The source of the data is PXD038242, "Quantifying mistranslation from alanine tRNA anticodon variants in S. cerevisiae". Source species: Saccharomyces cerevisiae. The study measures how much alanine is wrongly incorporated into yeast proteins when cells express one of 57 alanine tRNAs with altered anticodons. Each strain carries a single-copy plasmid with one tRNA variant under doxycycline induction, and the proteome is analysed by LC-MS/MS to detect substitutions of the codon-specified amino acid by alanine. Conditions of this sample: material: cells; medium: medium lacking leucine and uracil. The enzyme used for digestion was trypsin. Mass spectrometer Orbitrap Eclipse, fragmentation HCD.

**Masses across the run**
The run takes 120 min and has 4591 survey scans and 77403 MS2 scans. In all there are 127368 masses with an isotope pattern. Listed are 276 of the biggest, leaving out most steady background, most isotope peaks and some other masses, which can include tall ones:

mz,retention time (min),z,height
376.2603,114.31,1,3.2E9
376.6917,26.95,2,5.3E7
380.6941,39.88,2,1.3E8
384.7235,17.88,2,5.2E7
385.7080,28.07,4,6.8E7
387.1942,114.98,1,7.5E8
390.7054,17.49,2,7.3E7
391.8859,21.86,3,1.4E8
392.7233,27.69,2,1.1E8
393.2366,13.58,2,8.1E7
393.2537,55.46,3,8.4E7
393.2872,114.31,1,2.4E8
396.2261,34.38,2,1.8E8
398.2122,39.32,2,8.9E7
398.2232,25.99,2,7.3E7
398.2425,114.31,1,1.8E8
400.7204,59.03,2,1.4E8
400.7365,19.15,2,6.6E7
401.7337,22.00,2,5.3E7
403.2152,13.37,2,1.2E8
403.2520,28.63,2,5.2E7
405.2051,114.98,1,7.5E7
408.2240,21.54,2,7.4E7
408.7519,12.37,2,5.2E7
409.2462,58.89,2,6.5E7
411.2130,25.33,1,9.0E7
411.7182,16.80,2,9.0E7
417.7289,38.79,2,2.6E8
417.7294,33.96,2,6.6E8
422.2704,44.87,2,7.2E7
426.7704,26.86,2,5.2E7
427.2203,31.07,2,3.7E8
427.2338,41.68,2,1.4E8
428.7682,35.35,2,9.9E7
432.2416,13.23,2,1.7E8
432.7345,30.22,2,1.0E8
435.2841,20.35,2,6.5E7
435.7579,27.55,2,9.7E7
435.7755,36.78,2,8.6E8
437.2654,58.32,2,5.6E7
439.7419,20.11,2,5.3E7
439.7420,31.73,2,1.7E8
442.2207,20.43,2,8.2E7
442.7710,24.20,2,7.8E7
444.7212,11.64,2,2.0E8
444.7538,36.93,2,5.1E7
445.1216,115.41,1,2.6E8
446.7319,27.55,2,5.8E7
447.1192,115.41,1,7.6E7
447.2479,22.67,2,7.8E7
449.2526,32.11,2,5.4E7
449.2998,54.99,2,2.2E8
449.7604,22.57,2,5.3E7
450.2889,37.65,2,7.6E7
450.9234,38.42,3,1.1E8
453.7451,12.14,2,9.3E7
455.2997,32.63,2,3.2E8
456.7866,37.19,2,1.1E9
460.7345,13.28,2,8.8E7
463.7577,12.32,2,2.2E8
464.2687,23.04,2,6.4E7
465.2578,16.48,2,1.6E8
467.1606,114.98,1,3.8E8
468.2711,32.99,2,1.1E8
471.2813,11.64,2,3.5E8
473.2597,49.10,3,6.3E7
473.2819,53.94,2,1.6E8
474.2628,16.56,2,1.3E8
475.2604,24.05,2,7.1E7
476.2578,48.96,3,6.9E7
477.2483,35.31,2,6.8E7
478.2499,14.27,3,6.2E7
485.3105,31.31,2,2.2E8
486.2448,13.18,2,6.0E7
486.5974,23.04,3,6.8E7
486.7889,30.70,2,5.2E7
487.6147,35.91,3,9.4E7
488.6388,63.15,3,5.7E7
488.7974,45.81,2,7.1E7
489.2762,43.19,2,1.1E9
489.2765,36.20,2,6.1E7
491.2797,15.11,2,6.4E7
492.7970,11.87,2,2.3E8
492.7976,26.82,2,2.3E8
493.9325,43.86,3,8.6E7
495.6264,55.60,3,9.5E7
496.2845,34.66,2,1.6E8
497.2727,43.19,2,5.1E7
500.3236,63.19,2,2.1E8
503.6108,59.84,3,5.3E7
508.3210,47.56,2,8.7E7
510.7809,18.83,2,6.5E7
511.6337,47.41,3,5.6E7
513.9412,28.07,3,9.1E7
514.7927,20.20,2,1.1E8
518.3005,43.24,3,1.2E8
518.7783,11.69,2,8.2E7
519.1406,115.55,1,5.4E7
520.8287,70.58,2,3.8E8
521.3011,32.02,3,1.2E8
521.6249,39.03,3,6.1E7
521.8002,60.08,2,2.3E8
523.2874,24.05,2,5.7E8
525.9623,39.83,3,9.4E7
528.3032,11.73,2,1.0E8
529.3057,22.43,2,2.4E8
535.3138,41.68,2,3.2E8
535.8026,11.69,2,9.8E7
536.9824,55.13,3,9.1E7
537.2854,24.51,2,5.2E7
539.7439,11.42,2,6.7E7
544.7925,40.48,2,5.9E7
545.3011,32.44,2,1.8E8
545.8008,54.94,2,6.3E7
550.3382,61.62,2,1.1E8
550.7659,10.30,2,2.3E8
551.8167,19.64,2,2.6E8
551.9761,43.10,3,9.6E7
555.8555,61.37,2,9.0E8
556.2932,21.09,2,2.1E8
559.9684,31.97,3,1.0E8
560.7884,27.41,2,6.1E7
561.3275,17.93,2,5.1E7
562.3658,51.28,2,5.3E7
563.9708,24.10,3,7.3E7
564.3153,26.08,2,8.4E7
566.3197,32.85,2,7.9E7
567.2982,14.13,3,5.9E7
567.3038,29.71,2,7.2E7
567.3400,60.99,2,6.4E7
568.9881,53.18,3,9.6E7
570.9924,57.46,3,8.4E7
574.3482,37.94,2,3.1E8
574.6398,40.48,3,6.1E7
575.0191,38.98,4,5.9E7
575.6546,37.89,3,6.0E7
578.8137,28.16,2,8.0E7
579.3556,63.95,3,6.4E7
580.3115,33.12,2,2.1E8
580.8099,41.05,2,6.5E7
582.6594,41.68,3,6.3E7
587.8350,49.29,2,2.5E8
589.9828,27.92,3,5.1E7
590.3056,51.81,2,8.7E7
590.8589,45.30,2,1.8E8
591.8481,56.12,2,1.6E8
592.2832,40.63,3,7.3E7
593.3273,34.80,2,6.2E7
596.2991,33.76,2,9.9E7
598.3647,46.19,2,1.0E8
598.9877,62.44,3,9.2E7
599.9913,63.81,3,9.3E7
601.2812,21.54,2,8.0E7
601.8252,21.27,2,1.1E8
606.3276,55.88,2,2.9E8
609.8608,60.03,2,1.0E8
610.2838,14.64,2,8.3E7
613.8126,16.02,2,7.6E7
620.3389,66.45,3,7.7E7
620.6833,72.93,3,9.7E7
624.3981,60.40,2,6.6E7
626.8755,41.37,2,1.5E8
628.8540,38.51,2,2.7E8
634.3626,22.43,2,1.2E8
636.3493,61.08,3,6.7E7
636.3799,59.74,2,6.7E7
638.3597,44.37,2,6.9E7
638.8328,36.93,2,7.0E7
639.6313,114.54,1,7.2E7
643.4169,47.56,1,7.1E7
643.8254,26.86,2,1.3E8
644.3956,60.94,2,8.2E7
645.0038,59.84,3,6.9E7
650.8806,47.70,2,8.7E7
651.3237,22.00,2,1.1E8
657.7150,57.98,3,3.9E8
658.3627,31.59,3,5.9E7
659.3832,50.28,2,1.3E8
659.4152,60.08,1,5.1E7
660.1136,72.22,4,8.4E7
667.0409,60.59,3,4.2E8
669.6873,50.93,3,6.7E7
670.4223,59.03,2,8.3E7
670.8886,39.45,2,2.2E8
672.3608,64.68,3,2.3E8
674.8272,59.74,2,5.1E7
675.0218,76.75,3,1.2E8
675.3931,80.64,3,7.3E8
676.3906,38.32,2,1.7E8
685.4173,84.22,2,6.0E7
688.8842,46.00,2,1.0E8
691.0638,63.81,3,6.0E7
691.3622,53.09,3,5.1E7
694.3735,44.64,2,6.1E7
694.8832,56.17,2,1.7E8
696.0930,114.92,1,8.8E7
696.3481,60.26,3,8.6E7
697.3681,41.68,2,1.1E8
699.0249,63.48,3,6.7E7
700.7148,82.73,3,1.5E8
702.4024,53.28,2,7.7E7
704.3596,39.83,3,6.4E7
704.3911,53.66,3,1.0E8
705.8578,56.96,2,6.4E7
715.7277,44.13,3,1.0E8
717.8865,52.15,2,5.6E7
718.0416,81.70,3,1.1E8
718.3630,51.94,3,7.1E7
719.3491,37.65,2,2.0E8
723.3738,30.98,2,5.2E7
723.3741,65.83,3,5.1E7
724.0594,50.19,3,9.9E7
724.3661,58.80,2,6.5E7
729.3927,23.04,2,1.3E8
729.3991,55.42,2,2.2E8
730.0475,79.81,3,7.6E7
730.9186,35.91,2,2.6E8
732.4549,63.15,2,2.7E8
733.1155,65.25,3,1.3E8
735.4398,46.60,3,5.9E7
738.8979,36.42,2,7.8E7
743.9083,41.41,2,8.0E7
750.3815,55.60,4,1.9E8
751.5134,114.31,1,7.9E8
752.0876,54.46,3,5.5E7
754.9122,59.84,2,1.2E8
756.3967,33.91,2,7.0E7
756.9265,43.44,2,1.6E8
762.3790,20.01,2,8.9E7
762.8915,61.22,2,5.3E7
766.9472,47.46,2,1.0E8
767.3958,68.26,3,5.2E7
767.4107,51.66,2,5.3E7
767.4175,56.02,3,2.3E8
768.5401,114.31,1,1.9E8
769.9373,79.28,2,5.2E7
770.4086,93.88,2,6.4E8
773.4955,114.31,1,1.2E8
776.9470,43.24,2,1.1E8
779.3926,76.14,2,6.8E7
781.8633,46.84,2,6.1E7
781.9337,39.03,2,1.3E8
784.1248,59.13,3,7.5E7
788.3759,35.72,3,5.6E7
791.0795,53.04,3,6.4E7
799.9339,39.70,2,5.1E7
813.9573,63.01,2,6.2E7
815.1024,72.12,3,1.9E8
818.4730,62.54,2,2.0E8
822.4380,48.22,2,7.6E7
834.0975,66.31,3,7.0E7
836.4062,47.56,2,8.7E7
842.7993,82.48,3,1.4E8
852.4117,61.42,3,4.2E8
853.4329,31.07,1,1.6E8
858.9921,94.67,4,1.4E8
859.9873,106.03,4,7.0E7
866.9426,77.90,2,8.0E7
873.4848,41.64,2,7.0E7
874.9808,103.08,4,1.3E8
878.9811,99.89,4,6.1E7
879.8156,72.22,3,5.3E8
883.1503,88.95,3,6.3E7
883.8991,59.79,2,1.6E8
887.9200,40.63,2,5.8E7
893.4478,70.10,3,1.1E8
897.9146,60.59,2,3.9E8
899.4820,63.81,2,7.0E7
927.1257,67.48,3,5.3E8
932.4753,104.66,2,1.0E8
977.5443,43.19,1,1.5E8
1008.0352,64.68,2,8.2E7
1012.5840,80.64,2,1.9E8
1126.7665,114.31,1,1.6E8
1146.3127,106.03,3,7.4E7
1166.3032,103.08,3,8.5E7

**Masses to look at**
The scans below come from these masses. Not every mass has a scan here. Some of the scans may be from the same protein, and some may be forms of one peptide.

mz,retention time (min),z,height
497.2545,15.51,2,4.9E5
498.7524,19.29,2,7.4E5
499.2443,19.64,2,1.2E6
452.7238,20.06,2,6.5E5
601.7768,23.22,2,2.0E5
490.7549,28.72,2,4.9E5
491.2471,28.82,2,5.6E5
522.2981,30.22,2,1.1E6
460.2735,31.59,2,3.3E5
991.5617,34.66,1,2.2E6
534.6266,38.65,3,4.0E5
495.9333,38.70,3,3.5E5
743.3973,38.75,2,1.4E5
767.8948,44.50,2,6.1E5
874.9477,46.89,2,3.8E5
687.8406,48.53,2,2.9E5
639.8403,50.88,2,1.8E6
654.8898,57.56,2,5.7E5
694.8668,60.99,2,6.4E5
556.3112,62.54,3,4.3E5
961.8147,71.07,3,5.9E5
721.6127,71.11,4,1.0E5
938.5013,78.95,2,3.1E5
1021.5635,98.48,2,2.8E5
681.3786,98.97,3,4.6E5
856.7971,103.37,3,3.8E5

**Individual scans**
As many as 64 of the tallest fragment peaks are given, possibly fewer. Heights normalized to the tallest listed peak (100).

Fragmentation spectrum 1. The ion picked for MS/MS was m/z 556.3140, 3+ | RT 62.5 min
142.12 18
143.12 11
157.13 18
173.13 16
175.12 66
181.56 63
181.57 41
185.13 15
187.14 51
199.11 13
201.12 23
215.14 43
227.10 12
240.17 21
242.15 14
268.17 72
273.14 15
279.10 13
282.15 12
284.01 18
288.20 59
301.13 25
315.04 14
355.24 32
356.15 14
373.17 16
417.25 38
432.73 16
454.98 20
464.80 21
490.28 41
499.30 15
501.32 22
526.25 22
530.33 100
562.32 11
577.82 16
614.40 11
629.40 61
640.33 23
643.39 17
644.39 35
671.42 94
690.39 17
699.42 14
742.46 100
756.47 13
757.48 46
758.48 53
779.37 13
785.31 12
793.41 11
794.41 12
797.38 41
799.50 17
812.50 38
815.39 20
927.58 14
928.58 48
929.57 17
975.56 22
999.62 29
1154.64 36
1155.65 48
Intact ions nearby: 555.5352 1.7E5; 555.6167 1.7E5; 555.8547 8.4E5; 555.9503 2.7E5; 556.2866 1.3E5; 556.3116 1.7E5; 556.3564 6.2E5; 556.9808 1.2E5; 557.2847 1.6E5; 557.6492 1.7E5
Peptide: no confident match

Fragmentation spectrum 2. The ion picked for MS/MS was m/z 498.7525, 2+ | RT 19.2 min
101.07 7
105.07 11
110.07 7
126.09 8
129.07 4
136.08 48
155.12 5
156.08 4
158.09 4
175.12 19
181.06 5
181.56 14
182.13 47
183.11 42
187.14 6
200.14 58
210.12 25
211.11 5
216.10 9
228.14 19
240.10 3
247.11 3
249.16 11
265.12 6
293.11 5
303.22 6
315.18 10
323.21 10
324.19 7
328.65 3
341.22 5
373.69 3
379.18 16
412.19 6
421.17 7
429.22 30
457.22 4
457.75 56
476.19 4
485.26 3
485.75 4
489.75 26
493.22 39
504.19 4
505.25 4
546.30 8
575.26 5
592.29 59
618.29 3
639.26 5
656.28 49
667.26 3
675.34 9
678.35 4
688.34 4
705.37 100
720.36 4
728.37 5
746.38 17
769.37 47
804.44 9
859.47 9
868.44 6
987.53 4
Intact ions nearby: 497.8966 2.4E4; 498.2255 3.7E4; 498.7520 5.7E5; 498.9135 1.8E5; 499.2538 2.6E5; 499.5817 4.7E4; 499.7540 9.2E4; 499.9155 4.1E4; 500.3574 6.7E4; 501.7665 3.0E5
Peptide: QVLYNGM(+15.99)R (very strong, 99%)
Fragment annotation: 175.12 y1 | 379.18 y3 | 493.22 y4 | 656.28 y5 | 328.65 y5(2+) | 769.37 y6 | 868.44 y7 | 228.14 b2 | 341.22 b3 | 675.34 b6 | 158.09 y1-NH3 | 315.18 y3-CH4SO | 429.22 y4-CH4SO | 476.19 y4-NH3 | 592.29 y5-CH4SO | 639.26 y5-NH3 | 705.37 y6-CH4SO | 804.44 y7-CH4SO | 210.12 b2-H2O | 211.11 b2-NH3 | 323.21 b3-H2O | 324.19 b3-NH3 | 101.07 a1 | 200.14 a2 | 489.75 precursor-H2O(2+) | 136.08 imm. Y

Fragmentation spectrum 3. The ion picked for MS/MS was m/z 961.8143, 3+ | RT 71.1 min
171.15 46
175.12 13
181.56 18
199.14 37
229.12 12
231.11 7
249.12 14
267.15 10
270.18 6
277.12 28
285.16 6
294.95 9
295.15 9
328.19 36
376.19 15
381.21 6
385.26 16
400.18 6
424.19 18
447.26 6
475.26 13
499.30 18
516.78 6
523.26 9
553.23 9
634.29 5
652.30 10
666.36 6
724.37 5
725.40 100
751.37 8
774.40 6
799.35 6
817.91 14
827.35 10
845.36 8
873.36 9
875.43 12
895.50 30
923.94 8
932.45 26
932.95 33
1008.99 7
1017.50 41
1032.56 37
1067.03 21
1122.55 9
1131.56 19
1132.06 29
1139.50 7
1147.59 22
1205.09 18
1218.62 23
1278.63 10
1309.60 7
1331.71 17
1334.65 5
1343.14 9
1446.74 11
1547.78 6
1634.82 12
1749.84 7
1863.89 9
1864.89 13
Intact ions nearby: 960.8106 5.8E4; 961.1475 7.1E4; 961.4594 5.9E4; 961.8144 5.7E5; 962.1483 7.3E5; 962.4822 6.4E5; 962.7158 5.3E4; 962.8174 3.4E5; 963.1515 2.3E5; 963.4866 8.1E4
Peptide: VVEFFEVK(+42.01)NDSTDLADHK(+42.01)PENPIR (strong, 90%)
Fragment annotation: 175.12 y1 | 385.26 y3 | 499.30 y4 | 725.40 y6 | 895.50 y7 | 1032.56 y8 | 516.78 y8(2+) | 1147.59 y9 | 1218.62 y10 | 1331.71 y11 | 666.36 y11(2+) | 1446.74 y12 | 1547.78 y13 | 774.40 y13(2+) | 1634.82 y14 | 817.91 y14(2+) | 1749.84 y15 | 875.43 y15(2+) | 1863.89 y16 | 932.45 y16(2+) | 1017.50 y17(2+) | 1067.03 y18(2+) | 1131.56 y19(2+) | 1205.09 y20(2+) | 1278.63 y21(2+) | 1343.14 y22(2+) | 199.14 b2 | 328.19 b3 | 475.26 b4 | 751.37 b6 | 923.94 y16-NH3(2+) | 1008.99 y17-NH3(2+) | 1122.55 y19-H2O(2+) | 171.15 a2 | 447.26 a4 | 229.12 int(VE) | 249.12 int(EF-CO) | 267.15 int(FF-CO) | 270.18 int(VK(+42.01)) | 277.12 int(EF) | 285.16 int(K(+42.01)N) | 295.15 int(FF) | 376.19 int(VEF) | 400.18 int(K(+42.01)ND) | 424.19 int(EFF) | 523.26 int(VEFF) | 553.23 int(EFFE) | 932.95 y16(2+) isotope | 1132.06 y19(2+) isotope | 1864.89 y16 isotope

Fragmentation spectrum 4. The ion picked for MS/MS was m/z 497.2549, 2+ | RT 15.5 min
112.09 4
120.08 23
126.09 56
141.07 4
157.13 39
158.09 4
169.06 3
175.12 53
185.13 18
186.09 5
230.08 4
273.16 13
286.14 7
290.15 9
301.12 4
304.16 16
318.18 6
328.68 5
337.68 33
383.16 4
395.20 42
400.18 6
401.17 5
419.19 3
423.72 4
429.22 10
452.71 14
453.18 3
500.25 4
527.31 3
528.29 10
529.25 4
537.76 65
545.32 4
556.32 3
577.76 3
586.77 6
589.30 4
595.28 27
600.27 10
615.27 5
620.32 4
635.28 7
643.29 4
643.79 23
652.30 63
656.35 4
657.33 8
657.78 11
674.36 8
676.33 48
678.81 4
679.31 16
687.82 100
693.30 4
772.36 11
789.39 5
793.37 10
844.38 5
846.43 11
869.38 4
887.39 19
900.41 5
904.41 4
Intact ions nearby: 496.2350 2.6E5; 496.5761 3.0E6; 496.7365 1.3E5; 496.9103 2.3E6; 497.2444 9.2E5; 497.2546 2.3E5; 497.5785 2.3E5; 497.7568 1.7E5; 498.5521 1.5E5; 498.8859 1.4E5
Peptide: FK(+42.01)SK(+42.01)DER (strong, 90%)
Fragment annotation: 175.12 y1 | 304.16 y2 | 419.19 y3 | 589.30 y4 | 676.33 y5 | 846.43 y6 | 423.72 y6(2+) | 318.18 b2 | 158.09 y1-NH3 | 112.09 imm. R-NH3 | 120.08 imm. F | 126.09 imm. K(ac)-NH3

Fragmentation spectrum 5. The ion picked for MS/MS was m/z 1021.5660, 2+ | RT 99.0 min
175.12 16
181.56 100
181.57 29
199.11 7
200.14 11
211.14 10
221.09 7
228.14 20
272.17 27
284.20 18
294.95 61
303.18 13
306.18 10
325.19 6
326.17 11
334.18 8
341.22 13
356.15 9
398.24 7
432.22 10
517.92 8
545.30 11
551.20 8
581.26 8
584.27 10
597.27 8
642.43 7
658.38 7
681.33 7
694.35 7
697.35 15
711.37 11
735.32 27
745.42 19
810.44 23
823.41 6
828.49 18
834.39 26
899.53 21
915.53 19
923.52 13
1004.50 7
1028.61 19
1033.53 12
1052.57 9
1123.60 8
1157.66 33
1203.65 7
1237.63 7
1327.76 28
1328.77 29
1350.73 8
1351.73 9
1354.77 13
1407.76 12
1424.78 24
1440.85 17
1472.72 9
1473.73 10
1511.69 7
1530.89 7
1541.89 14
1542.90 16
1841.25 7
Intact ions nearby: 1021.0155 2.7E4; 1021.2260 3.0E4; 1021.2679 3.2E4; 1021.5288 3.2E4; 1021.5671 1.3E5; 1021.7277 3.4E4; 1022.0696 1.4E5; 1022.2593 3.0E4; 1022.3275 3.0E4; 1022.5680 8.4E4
Peptide: NLDSATLK(+42.01)EIK(+42.01)SIIEQR (strong, 90%)
Fragment annotation: 175.12 y1 | 303.18 y2 | 432.22 y3 | 545.30 y4 | 658.38 y5 | 745.42 y6 | 915.53 y7 | 1028.61 y8 | 1157.66 y9 | 1327.76 y10 | 1440.85 y11 | 1541.89 y12 | 228.14 b2 | 584.27 b6-H2O | 697.35 b7-H2O | 200.14 a2 | 1328.77 y10 isotope | 1542.90 y12 isotope

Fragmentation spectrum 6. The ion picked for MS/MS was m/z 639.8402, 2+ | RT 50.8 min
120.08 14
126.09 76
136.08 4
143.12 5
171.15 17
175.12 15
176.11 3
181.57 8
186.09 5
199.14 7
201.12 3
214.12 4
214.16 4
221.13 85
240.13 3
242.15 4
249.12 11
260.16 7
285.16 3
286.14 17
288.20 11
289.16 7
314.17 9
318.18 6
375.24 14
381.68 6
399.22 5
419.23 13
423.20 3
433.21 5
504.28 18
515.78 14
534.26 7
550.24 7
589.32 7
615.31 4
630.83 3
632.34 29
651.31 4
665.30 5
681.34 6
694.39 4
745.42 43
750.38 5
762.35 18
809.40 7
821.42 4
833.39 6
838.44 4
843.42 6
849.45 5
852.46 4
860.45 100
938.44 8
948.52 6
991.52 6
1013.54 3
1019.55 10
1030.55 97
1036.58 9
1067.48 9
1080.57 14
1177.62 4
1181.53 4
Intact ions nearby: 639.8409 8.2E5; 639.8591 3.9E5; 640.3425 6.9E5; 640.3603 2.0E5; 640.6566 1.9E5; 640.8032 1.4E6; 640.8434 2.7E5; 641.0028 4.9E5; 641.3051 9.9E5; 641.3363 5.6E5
Peptide: TFK(+42.01)DLQESLR (very strong, 99%)
Fragment annotation: 175.12 y1 | 288.20 y2 | 375.24 y3 | 504.28 y4 | 632.34 y5 | 745.42 y6 | 860.45 y7 | 1030.55 y8 | 515.78 y8(2+) | 1177.62 y9 | 589.32 y9(2+) | 249.12 b2 | 419.23 b3 | 534.26 b4 | 615.31 y5-NH3 | 843.42 y7-NH3 | 1013.54 y8-NH3 | 221.13 a2 | 630.83 precursor-H2O(2+) | 201.12 int(SL) | 214.16 int(LQ-CO) | 242.15 int(LQ) | 286.14 int(K(+42.01)D) | 318.18 int(FK(+42.01)) | 399.22 int(K(+42.01)DL) | 433.21 int(FK(+42.01)D) | 120.08 imm. F | 126.09 imm. K(ac)-NH3 | 143.12 imm. K(ac)
Further peaks fit a co-eluting peptide: VNEEQFMDLR (2+), giving 214.12 b2 | 681.34 y5 | 809.40 y6 | 938.44 y7 | 1067.48 y8 | 1181.53 y9

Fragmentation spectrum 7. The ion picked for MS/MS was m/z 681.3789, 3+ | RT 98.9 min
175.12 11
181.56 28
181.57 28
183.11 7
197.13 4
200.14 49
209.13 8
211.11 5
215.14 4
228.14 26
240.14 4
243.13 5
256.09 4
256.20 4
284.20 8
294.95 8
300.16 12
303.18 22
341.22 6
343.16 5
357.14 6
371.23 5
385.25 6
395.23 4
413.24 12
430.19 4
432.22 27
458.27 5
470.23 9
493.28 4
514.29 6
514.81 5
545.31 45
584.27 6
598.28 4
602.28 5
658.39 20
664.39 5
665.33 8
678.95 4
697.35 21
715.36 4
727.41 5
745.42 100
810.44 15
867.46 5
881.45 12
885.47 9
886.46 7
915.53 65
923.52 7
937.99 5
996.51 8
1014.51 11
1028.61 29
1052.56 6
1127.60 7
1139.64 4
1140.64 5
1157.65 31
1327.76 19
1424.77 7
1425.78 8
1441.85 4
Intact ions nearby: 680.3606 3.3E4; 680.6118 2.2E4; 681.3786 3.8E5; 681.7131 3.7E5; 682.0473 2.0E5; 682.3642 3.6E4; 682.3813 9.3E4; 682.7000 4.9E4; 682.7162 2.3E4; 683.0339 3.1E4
The same neutral mass as scan 5, at another charge and at about the same time. Shared peaks include that scan's y3, y4, y5, y6, y7, y8, y9 and y10.
Peptide: NLDSATLK(+42.01)EIK(+42.01)SIIEQR (strong, 90%)
Fragment annotation: 175.12 y1 | 303.18 y2 | 432.22 y3 | 545.31 y4 | 658.39 y5 | 745.42 y6 | 915.53 y7 | 458.27 y7(2+) | 1028.61 y8 | 514.81 y8(2+) | 1157.65 y9 | 1327.76 y10 | 664.39 y10(2+) | 228.14 b2 | 343.16 b3 | 430.19 b4 | 602.28 b6 | 715.36 b7 | 885.47 b8 | 1014.51 b9 | 1127.60 b10 | 727.41 y6-H2O | 1139.64 y9-H2O | 211.11 b2-NH3 | 584.27 b6-H2O | 697.35 b7-H2O | 867.46 b8-H2O | 996.51 b9-H2O | 200.14 a2 | 197.13 int(TL-H2O) | 215.14 int(TL) | 243.13 int(EI) | 256.20 int(LK(+42.01)-CO) | 284.20 int(LK(+42.01)) | 300.16 int(K(+42.01)E) | 371.23 int(IK(+42.01)S) | 385.25 int(TLK(+42.01)) | 395.23 int(LK(+42.01)E-H2O) | 413.24 int(LK(+42.01)E) | 514.29 int(TLK(+42.01)E) | 1140.64 y9-H2O isotope

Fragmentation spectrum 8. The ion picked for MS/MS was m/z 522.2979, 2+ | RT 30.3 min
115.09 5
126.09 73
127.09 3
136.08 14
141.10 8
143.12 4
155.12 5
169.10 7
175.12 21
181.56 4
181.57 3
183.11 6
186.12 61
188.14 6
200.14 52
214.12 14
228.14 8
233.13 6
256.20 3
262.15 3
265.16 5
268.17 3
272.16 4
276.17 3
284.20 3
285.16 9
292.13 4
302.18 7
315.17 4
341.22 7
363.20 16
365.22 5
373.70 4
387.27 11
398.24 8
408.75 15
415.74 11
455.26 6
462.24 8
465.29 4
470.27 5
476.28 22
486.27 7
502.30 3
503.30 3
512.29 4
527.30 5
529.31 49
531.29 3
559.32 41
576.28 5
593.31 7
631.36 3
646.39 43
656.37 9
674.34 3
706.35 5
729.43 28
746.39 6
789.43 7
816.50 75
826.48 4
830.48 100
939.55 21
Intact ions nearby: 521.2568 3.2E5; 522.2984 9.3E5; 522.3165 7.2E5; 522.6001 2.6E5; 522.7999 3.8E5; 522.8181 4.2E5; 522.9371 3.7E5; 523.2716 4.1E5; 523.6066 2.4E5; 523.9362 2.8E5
Peptide: NVTK(+42.01)GDIVR (very strong, 99%)
Fragment annotation: 175.12 y1 | 387.27 y3 | 502.30 y4 | 559.32 y5 | 729.43 y6 | 365.22 y6(2+) | 830.48 y7 | 415.74 y7(2+) | 214.12 b2 | 315.17 b3 | 186.12 a2 | 126.09 imm. K(ac)-NH3 | 143.12 imm. K(ac)

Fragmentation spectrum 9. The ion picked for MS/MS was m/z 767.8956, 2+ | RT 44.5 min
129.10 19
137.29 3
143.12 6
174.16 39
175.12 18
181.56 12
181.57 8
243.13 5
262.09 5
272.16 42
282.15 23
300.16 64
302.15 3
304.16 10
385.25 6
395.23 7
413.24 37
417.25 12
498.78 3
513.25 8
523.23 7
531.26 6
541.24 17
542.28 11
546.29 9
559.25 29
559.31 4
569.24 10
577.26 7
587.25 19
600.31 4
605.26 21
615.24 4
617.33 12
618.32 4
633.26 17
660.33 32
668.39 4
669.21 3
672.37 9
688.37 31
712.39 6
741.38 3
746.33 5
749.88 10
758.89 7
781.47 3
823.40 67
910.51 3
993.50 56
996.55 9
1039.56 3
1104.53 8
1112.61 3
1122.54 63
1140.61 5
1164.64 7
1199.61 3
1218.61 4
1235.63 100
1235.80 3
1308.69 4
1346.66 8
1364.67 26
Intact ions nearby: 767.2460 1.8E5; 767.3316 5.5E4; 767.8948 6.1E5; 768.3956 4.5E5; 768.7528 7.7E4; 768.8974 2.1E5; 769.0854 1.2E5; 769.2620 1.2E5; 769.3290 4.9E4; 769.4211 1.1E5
Peptide: K(+42.01)ELEK(+42.01)YNELER (strong, 90%)
Fragment annotation: 175.12 y1 | 304.16 y2 | 417.25 y3 | 546.29 y4 | 660.33 y5 | 823.40 y6 | 993.50 y7 | 1122.54 y8 | 1235.63 y9 | 618.32 y9(2+) | 1364.67 y10 | 300.16 b2 | 413.24 b3 | 542.28 b4 | 712.39 b5 | 1104.53 y8-H2O | 1218.61 y9-NH3 | 1346.66 y10-H2O | 282.15 b2-H2O | 395.23 b3-H2O | 143.12 a1 | 272.16 a2 | 385.25 a3 | 758.89 precursor-H2O(2+) | 243.13 int(EL) | 577.26 int(EK(+42.01)YN)

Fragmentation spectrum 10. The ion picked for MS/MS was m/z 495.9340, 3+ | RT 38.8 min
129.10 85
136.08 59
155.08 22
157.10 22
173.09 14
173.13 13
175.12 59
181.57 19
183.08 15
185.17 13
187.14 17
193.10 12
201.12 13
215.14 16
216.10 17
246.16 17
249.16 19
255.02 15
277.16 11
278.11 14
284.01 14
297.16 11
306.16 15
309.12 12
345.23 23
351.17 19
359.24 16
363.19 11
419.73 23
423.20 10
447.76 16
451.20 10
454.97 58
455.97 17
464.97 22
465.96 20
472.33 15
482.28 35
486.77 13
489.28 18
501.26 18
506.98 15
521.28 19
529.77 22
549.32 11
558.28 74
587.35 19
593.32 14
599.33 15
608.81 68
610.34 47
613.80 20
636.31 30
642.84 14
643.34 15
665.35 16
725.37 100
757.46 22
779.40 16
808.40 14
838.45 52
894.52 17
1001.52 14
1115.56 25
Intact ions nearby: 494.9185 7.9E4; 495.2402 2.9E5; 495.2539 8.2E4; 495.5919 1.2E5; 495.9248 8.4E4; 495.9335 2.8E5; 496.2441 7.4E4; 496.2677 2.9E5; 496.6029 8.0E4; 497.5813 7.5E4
Peptide: GVLTGGYLDQHK(+42.01)R (very strong, 99%)
Fragment annotation: 175.12 y1 | 345.23 y2 | 482.28 y3 | 610.34 y4 | 725.37 y5 | 363.19 y5(2+) | 838.45 y6 | 419.73 y6(2+) | 1001.52 y7 | 501.26 y7(2+) | 529.77 y8(2+) | 1115.56 y9 | 558.28 y9(2+) | 608.81 y10(2+) | 665.35 y11(2+) | 157.10 b2 | 593.32 y4-NH3 | 297.16 y4-NH3(2+) | 129.10 a2 | 187.14 int(LT-CO) | 215.14 int(LT) | 216.10 int(TGG) | 249.16 int(YL-CO) | 277.16 int(YL) | 278.11 int(GGY) | 136.08 imm. Y

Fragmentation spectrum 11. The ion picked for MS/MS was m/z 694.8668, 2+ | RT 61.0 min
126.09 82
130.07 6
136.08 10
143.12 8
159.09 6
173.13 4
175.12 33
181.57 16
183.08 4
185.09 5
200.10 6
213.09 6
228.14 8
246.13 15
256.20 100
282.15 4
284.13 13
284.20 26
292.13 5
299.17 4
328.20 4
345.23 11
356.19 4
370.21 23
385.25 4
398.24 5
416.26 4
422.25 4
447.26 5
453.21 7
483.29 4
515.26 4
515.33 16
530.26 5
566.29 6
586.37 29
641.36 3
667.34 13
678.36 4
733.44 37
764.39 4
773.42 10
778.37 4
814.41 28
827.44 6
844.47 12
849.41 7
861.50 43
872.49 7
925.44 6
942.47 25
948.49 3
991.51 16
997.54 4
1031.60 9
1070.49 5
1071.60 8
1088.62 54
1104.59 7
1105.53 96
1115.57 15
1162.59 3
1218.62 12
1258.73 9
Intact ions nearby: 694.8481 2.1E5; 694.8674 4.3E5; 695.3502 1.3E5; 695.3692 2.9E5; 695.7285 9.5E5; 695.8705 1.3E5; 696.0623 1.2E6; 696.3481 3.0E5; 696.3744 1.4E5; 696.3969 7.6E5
Peptide: K(+42.01)IYQFTLYDR (very strong, 99%)
Fragment annotation: 175.12 y1 | 453.21 y3 | 566.29 y4 | 667.34 y5 | 814.41 y6 | 942.47 y7 | 1105.53 y8 | 1218.62 y9 | 284.20 b2 | 447.26 b3 | 925.44 y7-NH3 | 143.12 a1 | 256.20 a2 | 126.09 imm. K(ac)-NH3 | 136.08 imm. Y

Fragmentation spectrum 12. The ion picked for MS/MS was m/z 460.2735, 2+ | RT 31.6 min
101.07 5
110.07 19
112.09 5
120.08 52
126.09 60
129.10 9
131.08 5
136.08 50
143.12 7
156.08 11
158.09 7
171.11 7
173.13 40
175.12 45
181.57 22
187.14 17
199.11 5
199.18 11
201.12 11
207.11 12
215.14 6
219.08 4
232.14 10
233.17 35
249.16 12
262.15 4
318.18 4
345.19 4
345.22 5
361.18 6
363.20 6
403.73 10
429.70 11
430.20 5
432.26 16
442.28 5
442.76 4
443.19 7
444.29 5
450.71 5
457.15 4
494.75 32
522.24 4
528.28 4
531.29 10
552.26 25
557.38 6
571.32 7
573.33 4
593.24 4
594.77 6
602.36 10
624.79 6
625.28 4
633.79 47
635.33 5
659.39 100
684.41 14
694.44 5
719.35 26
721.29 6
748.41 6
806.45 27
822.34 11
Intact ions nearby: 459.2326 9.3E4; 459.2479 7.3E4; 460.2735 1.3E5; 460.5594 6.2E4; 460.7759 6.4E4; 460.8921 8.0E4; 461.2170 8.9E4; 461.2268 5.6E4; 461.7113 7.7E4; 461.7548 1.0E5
Peptide: LFGK(+42.01)K(+42.01)SR (strong, 90%)
Fragment annotation: 175.12 y1 | 262.15 y2 | 432.26 y3 | 602.36 y4 | 659.39 y5 | 806.45 y6 | 403.73 y6(2+) | 318.18 b3 | 158.09 y1-NH3 | 233.17 a2 | 112.09 imm. R-NH3 | 120.08 imm. F | 126.09 imm. K(ac)-NH3 | 143.12 imm. K(ac)

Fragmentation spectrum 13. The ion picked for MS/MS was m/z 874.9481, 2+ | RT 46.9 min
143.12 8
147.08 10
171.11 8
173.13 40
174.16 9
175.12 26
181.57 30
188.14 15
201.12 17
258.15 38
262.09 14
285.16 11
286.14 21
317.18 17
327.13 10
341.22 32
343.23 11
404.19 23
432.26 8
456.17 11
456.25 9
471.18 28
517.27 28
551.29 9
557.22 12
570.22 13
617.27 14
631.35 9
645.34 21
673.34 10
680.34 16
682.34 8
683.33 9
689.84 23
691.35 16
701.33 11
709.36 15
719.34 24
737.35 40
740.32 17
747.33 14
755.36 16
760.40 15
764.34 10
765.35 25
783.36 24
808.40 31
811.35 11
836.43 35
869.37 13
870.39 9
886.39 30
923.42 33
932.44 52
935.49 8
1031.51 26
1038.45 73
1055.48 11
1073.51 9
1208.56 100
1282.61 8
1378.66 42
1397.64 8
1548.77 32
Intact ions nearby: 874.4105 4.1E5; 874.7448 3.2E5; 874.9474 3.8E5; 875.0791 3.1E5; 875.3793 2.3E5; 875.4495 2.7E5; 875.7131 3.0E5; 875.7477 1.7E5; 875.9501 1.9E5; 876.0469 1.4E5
Peptide: TVGLK(+42.01)K(+42.01)DDYQLNDR (strong, 90%)
Fragment annotation: 175.12 y1 | 404.19 y3 | 517.27 y4 | 645.34 y5 | 808.40 y6 | 923.42 y7 | 1038.45 y8 | 1208.56 y9 | 1378.66 y10 | 689.84 y10(2+) | 1548.77 y12 | 201.12 b2 | 258.15 b3 | 173.13 a2 | 341.22 int(GLK(+42.01)) | 456.25 int(K(+42.01)K(+42.01)D) | 143.12 imm. K(ac)

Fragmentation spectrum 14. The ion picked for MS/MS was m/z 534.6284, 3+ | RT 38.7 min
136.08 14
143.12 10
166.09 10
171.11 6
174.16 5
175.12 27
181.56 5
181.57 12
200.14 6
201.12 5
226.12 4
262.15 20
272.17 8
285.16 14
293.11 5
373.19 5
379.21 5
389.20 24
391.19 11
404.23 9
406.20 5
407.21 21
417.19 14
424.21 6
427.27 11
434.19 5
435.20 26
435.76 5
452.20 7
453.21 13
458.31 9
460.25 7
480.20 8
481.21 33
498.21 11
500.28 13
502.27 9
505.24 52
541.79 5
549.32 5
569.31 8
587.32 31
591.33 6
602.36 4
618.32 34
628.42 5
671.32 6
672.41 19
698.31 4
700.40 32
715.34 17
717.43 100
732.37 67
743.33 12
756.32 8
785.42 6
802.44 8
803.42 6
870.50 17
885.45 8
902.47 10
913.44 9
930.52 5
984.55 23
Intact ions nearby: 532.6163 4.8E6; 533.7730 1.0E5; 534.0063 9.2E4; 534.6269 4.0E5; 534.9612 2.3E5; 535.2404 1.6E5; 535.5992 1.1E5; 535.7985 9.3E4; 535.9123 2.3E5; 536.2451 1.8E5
Peptide: TRLESLK(+42.01)NLNESR (very strong, 99%)
Fragment annotation: 175.12 y1 | 262.15 y2 | 391.19 y3 | 505.24 y4 | 618.32 y5 | 732.37 y6 | 902.47 y7 | 500.28 b4 | 587.32 b5 | 700.40 b6 | 870.50 b7 | 435.76 b7(2+) | 984.55 b8 | 549.32 b9(2+) | 373.19 y3-H2O | 715.34 y6-NH3 | 885.45 y7-NH3 | 569.31 b5-H2O | 285.16 b5-H2O(2+) | 672.41 a6 | 201.12 int(SL) | 143.12 imm. K(ac)

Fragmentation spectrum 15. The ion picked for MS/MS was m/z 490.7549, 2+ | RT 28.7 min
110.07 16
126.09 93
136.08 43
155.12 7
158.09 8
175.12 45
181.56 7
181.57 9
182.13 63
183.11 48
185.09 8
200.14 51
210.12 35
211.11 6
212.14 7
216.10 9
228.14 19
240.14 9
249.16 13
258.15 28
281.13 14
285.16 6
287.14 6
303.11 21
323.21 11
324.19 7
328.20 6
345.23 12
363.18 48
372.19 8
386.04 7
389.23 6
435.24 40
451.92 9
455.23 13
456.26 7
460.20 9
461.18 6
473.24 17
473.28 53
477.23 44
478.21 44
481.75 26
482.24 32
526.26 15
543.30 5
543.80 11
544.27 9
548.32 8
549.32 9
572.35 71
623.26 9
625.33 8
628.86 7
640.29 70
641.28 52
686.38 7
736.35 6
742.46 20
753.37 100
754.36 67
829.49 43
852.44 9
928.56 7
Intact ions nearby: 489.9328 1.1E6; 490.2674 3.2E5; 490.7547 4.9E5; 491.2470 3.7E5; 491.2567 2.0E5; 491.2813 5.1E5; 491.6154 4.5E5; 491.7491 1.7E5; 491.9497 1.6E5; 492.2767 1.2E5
Against scan 2, the neutral mass is about 16.00 Da lighter. Recurring here: that scan's b2 and y1. Shifted by that mass: scan 2's y3 to 363.18, y4 to 477.23, y5 to 640.29, y6 to 753.37, y7 to 852.44.
Peptide: QVLYNGMR (very strong, 99%)
Fragment annotation: 175.12 y1 | 363.18 y3 | 477.23 y4 | 640.29 y5 | 753.37 y6 | 852.44 y7 | 228.14 b2 | 158.09 y1-NH3 | 460.20 y4-NH3 | 623.26 y5-NH3 | 736.35 y6-NH3 | 210.12 b2-H2O | 211.11 b2-NH3 | 323.21 b3-H2O | 324.19 b3-NH3 | 200.14 a2 | 481.75 precursor-H2O(2+) | 482.24 precursor-NH3(2+) | 136.08 imm. Y

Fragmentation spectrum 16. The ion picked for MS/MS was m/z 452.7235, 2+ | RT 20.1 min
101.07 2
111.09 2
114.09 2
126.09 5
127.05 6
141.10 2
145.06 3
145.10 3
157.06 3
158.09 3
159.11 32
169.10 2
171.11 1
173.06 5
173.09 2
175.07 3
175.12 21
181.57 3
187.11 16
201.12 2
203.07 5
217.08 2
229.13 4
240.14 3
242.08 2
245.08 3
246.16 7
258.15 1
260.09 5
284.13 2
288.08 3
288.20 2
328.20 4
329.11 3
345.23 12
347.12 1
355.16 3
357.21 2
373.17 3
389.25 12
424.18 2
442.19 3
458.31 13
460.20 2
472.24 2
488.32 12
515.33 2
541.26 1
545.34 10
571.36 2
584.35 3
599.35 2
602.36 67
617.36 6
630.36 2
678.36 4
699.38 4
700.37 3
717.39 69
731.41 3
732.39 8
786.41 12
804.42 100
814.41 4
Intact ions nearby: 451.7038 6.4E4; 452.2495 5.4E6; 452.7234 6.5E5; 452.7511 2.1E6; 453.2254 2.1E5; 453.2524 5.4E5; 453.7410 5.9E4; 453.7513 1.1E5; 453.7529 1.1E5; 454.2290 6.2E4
Peptide: GDDEVTIR (very strong, 99%)
Fragment annotation: 175.12 y1 | 288.20 y2 | 389.25 y3 | 488.32 y4 | 617.36 y5 | 732.39 y6 | 173.06 b2 | 288.08 b3 | 158.09 y1-NH3 | 599.35 y5-H2O | 145.06 a2 | 260.09 a3
Further peaks fit a co-eluting peptide: VSDGSLVAR (2+), giving 187.11 b2 | 246.16 y2 | 345.23 y3 | 458.31 y4 | 545.34 y5 | 602.36 y6 | 717.39 y7 | 804.42 y8

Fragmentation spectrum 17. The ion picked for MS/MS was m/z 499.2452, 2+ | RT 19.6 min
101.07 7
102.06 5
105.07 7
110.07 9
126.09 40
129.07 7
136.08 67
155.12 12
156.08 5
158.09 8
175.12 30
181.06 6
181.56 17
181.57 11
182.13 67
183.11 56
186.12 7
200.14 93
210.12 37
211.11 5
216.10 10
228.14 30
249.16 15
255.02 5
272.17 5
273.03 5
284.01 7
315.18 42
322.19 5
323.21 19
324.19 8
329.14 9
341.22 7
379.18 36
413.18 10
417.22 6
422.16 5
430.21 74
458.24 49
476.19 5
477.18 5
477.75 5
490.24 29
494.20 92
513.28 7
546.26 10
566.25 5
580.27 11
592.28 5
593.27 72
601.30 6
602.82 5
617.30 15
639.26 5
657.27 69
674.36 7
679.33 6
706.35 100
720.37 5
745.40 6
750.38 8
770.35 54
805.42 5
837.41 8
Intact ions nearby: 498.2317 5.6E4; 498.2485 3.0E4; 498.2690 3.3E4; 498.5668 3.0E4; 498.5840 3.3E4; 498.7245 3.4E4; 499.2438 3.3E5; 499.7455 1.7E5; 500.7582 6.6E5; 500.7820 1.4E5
Against scan 2, this peptide measures about 0.99 Da heavier. Shared peaks include that scan's b2, b3, y1 and y3. Shifted by that mass, divided by the ion's charge: that scan's y4 to 494.20, y5 to 657.27, y5(2+) to 329.14, y6 to 770.35.
Peptide: QVLYN(+0.98)GM(+15.99)R (very strong, 99%)
Fragment annotation: 175.12 y1 | 379.18 y3 | 494.20 y4 | 657.27 y5 | 329.14 y5(2+) | 770.35 y6 | 228.14 b2 | 341.22 b3 | 158.09 y1-NH3 | 315.18 y3-CH4SO | 430.21 y4-CH4SO | 476.19 y4-H2O | 477.18 y4-NH3 | 593.27 y5-CH4SO | 706.35 y6-CH4SO | 805.42 y7-CH4SO | 210.12 b2-H2O | 211.11 b2-NH3 | 323.21 b3-H2O | 324.19 b3-NH3 | 601.30 b5-H2O | 101.07 a1 | 200.14 a2 | 490.24 precursor-H2O(2+) | 136.08 imm. Y

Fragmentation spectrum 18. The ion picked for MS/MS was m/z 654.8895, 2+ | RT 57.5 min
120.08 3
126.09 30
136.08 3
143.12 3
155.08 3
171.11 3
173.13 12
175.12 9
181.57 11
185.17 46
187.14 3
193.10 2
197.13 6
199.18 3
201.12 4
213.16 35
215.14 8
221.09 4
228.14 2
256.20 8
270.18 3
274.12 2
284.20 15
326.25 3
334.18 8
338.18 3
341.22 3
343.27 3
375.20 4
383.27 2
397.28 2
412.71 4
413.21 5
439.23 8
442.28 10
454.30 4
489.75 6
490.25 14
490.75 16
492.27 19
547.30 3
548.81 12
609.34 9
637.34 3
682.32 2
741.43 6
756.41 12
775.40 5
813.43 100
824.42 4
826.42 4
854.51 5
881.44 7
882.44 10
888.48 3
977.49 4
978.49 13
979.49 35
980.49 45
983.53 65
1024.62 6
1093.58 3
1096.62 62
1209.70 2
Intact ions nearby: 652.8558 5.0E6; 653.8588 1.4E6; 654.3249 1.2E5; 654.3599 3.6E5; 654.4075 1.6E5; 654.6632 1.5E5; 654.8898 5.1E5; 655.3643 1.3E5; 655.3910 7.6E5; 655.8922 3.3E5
Peptide: VIIK(+42.01)GFK(+42.01)TYR (strong, 90%)
Fragment annotation: 175.12 y1 | 338.18 y2 | 439.23 y3 | 609.34 y4 | 756.41 y5 | 813.43 y6 | 983.53 y7 | 492.27 y7(2+) | 1096.62 y8 | 548.81 y8(2+) | 1209.70 y9 | 213.16 b2 | 326.25 b3 | 185.17 a2 | 228.14 int(K(+42.01)G) | 256.20 int(IK(+42.01)-CO) | 284.20 int(IK(+42.01)) | 341.22 int(IK(+42.01)G) | 375.20 int(K(+42.01)GF) | 397.28 int(IIK(+42.01)) | 454.30 int(IIK(+42.01)G) | 120.08 imm. F | 126.09 imm. K(ac)-NH3 | 136.08 imm. Y | 143.12 imm. K(ac)

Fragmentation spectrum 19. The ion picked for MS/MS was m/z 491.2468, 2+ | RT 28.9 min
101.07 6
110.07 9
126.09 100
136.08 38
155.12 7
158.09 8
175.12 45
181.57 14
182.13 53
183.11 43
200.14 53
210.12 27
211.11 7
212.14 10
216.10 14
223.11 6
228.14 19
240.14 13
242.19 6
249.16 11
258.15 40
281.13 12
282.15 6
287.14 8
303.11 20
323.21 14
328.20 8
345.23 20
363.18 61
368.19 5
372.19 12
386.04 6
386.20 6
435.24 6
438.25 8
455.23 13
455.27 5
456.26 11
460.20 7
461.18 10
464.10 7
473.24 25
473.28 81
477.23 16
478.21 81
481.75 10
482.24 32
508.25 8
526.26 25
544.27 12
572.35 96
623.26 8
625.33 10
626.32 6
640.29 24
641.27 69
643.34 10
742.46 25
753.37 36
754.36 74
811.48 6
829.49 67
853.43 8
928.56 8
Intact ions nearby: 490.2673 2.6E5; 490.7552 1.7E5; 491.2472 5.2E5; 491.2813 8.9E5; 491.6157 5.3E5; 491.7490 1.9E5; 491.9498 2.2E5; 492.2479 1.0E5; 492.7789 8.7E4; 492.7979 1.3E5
Compared with scan 15, the neutral mass is about 0.98 Da heavier. The peaks in common include scan 15's b2, y1 and y3. Moved by the same mass: scan 15's y4 to 478.21, y5 to 641.27, y6 to 754.36, y7 to 853.43.
Peptide: QVLYN(+0.98)GMR (very strong, 99%)
Fragment annotation: 175.12 y1 | 363.18 y3 | 478.21 y4 | 641.27 y5 | 754.36 y6 | 853.43 y7 | 228.14 b2 | 158.09 y1-NH3 | 460.20 y4-H2O | 461.18 y4-NH3 | 210.12 b2-H2O | 211.11 b2-NH3 | 323.21 b3-H2O | 101.07 a1 | 200.14 a2 | 482.24 precursor-H2O(2+) | 136.08 imm. Y

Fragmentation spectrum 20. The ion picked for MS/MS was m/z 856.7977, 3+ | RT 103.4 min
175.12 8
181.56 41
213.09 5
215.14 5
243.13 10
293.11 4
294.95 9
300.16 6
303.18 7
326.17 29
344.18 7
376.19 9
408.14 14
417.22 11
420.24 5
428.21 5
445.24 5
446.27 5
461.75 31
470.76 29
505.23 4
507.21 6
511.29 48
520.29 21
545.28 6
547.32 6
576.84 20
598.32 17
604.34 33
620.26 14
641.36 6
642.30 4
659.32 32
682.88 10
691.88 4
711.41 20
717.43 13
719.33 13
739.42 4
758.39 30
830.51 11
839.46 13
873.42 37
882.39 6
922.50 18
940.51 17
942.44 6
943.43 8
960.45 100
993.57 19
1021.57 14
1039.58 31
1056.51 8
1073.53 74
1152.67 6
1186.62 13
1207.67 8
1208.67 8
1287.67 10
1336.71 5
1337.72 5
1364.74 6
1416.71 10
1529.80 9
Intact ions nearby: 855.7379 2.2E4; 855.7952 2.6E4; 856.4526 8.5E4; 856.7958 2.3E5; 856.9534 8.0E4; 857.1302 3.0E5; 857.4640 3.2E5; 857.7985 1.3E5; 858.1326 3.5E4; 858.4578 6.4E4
Peptide: K(+42.01)EQK(+42.01)LQTVLETLLSDVNQNQR (moderate, 75%); (+42.01)-KEQK(+42.01)LQTVLETLLSDVNQNQR (very weak, 5%); something unlisted (very weak, 20%)
The site of the modification is ambiguous.
Fragment annotation for the leading candidate: 175.12 y1 | 303.18 y2 | 417.22 y3 | 545.28 y4 | 659.32 y5 | 758.39 y6 | 873.42 y7 | 960.45 y8 | 1073.53 y9 | 1186.62 y10 | 1287.67 y11 | 1416.71 y12 | 1529.80 y13 | 300.16 b2 | 428.21 b3 | 598.32 b4 | 711.41 b5 | 839.46 b6 | 420.24 b6(2+) | 940.51 b7 | 470.76 b7(2+) | 1039.58 b8 | 520.29 b8(2+) | 1152.67 b9 | 576.84 b9(2+) | 641.36 b10(2+) | 691.88 b11(2+) | 642.30 y5-NH3 | 942.44 y8-H2O | 943.43 y8-NH3 | 1056.51 y9-NH3 | 922.50 b7-H2O | 461.75 b7-H2O(2+) | 1021.57 b8-H2O | 511.29 b8-H2O(2+) | 1364.74 b11-H2O | 682.88 b11-H2O(2+) | 739.42 b12-H2O(2+) | 215.14 int(TL) | 243.13 int(LE) | 326.17 int(LET-H2O) | 344.18 int(LET)

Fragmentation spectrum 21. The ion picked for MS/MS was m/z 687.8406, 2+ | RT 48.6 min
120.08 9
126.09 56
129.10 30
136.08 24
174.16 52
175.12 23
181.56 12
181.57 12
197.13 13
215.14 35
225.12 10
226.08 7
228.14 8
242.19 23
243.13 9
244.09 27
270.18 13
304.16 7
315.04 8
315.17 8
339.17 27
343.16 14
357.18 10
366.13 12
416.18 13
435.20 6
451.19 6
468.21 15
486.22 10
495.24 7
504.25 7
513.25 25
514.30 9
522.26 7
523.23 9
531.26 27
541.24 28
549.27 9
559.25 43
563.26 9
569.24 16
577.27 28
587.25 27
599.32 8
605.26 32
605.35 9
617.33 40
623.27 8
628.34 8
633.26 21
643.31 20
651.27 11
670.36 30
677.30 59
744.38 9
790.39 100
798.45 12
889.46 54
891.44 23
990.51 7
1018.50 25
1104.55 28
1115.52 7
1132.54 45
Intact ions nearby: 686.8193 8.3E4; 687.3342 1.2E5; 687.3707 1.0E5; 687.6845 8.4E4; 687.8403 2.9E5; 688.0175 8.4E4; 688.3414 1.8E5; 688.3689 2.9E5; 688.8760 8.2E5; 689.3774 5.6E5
Peptide: ELNEVINQMER (very strong, 99%)
Fragment annotation: 175.12 y1 | 304.16 y2 | 435.20 y3 | 563.26 y4 | 677.30 y5 | 790.39 y6 | 889.46 y7 | 1018.50 y8 | 1132.54 y9 | 243.13 b2 | 357.18 b3 | 486.22 b4 | 1115.52 y9-NH3 | 225.12 b2-H2O | 339.17 b3-H2O | 468.21 b4-H2O | 215.14 a2 | 343.16 int(NEV)

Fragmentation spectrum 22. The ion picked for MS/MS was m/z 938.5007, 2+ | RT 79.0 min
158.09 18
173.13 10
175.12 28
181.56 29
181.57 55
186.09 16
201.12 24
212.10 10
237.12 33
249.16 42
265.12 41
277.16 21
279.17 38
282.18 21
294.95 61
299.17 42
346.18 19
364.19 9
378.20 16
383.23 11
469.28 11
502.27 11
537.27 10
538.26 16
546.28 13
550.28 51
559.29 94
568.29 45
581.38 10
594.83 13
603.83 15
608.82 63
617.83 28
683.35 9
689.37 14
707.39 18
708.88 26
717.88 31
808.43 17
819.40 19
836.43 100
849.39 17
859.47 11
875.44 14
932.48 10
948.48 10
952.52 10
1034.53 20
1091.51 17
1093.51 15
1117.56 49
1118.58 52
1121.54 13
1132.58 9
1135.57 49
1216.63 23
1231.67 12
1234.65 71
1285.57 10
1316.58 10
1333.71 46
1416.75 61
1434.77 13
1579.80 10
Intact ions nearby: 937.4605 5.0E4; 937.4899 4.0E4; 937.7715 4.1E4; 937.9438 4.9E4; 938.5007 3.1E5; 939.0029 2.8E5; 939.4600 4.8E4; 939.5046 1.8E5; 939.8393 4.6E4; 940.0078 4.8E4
Peptide: NAIK(+42.01)THEPTTVVTYLF (very strong, 99%)
Fragment annotation: 279.17 y2 | 186.09 b2 | 299.17 b3 | 469.28 b4 | 707.39 b6 | 836.43 b7 | 1034.53 b9 | 1135.57 b10 | 568.29 b10(2+) | 1234.65 b11 | 617.83 b11(2+) | 1333.71 b12 | 1434.77 b13 | 717.88 b13(2+) | 689.37 b6-H2O | 819.40 b7-NH3 | 1117.56 b10-H2O | 559.29 b10-H2O(2+) | 1216.63 b11-H2O | 608.82 b11-H2O(2+) | 1416.75 b13-H2O | 708.88 b13-H2O(2+) | 158.09 a2 | 808.43 a7 | 173.13 int(TV-CO) | 201.12 int(TV) | 237.12 int(TY-CO) | 249.16 int(YL-CO) | 265.12 int(TY) | 277.16 int(YL) | 346.18 int(VTY-H2O) | 364.19 int(VTY) | 378.20 int(TYL) | 538.26 int(K(+42.01)THE)

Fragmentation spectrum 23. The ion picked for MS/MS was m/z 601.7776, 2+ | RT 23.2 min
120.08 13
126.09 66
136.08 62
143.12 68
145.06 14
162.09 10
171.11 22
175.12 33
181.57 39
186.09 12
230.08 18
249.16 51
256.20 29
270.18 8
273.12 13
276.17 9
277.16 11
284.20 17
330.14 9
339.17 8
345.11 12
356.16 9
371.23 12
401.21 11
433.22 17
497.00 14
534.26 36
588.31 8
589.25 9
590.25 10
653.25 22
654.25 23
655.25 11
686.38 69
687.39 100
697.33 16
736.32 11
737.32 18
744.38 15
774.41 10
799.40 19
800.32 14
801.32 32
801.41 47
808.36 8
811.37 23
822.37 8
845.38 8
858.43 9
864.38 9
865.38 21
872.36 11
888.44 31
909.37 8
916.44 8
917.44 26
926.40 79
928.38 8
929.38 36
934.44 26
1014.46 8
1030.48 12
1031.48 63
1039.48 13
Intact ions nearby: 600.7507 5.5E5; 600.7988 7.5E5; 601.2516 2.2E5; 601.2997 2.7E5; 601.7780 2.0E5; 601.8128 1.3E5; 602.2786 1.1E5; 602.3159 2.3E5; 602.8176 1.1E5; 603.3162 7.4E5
Peptide: YLDNYTSGNR (very strong, 99%)
Fragment annotation: 175.12 y1 | 433.22 y4 | 534.26 y5 | 697.33 y6 | 811.37 y7 | 926.40 y8 | 1039.48 y9 | 277.16 b2 | 909.37 y8-NH3 | 249.16 a2 | 136.08 imm. Y
Further peaks fit a co-eluting peptide: AVNDDPELATR (2+), giving 171.11 b2 | 276.17 y2 | 686.38 y6 | 801.41 y7 | 916.44 y8 | 1030.48 y9

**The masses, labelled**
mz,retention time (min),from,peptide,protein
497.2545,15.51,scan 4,FK(+42.01)SK(+42.01)DER,SMC3
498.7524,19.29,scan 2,QVLYNGM(+15.99)R,YDR341C
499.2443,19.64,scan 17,QVLYN(+0.98)GM(+15.99)R,YDR341C
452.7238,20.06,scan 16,GDDEVTIR,SMC3
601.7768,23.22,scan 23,YLDNYTSGNR,FUI1
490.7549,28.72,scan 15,QVLYNGMR,YDR341C
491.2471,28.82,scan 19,QVLYN(+0.98)GMR,YDR341C
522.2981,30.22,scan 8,NVTK(+42.01)GDIVR,SMC3
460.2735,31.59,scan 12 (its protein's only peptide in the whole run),LFGK(+42.01)K(+42.01)SR,TOF1 (rests on one peptide)
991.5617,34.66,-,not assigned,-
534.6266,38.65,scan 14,TRLESLK(+42.01)NLNESR,SMC3
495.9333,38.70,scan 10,GVLTGGYLDQHK(+42.01)R,SMC3
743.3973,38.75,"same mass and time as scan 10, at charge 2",GVLTGGYLDQHK(+42.01)R,SMC3
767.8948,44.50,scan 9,K(+42.01)ELEK(+42.01)YNELER,SMC3
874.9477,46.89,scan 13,TVGLK(+42.01)K(+42.01)DDYQLNDR,SMC3
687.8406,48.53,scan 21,ELNEVINQMER,SMC3
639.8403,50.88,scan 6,TFK(+42.01)DLQESLR,FUI1
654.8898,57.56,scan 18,VIIK(+42.01)GFK(+42.01)TYR,SMC3
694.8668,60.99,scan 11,K(+42.01)IYQFTLYDR,SMC3
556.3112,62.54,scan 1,not assigned,-
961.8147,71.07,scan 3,VVEFFEVK(+42.01)NDSTDLADHK(+42.01)PENPIR,FUI1
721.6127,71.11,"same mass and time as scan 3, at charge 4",VVEFFEVK(+42.01)NDSTDLADHK(+42.01)PENPIR,FUI1
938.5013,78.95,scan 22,NAIK(+42.01)THEPTTVVTYLF,YDR341C
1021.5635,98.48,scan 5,NLDSATLK(+42.01)EIK(+42.01)SIIEQR,SMC3
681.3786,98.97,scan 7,NLDSATLK(+42.01)EIK(+42.01)SIIEQR,SMC3
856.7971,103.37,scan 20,K(+42.01)EQK(+42.01)LQTVLETLLSDVNQNQR (site uncertain),SMC3

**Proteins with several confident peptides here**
- Scans 2, 15, 17, 19 and 22: 2 peptides of Arginine--tRNA ligase, cytoplasmic (YDR341C, Q05506). These scans cover residues 540-555 and 590-597 of its 607 residues.
- Scans 3, 6 and 23: 3 peptides of Uridine permease (FUI1, P38196). These scans cover residues 75-108 and 407-416 of its 639 residues.
- Scans 4, 5, 7, 8, 9, 10, 11, 13, 14, 16, 18, 20 and 21: 12 peptides of Structural maintenance of chromosomes protein 3 (SMC3, P47037). These scans cover residues 6-15, 99-106, 108-130, 215-225, 228-248, 332-348, 393-399, 485-505 and 670-695 of its 1230 residues.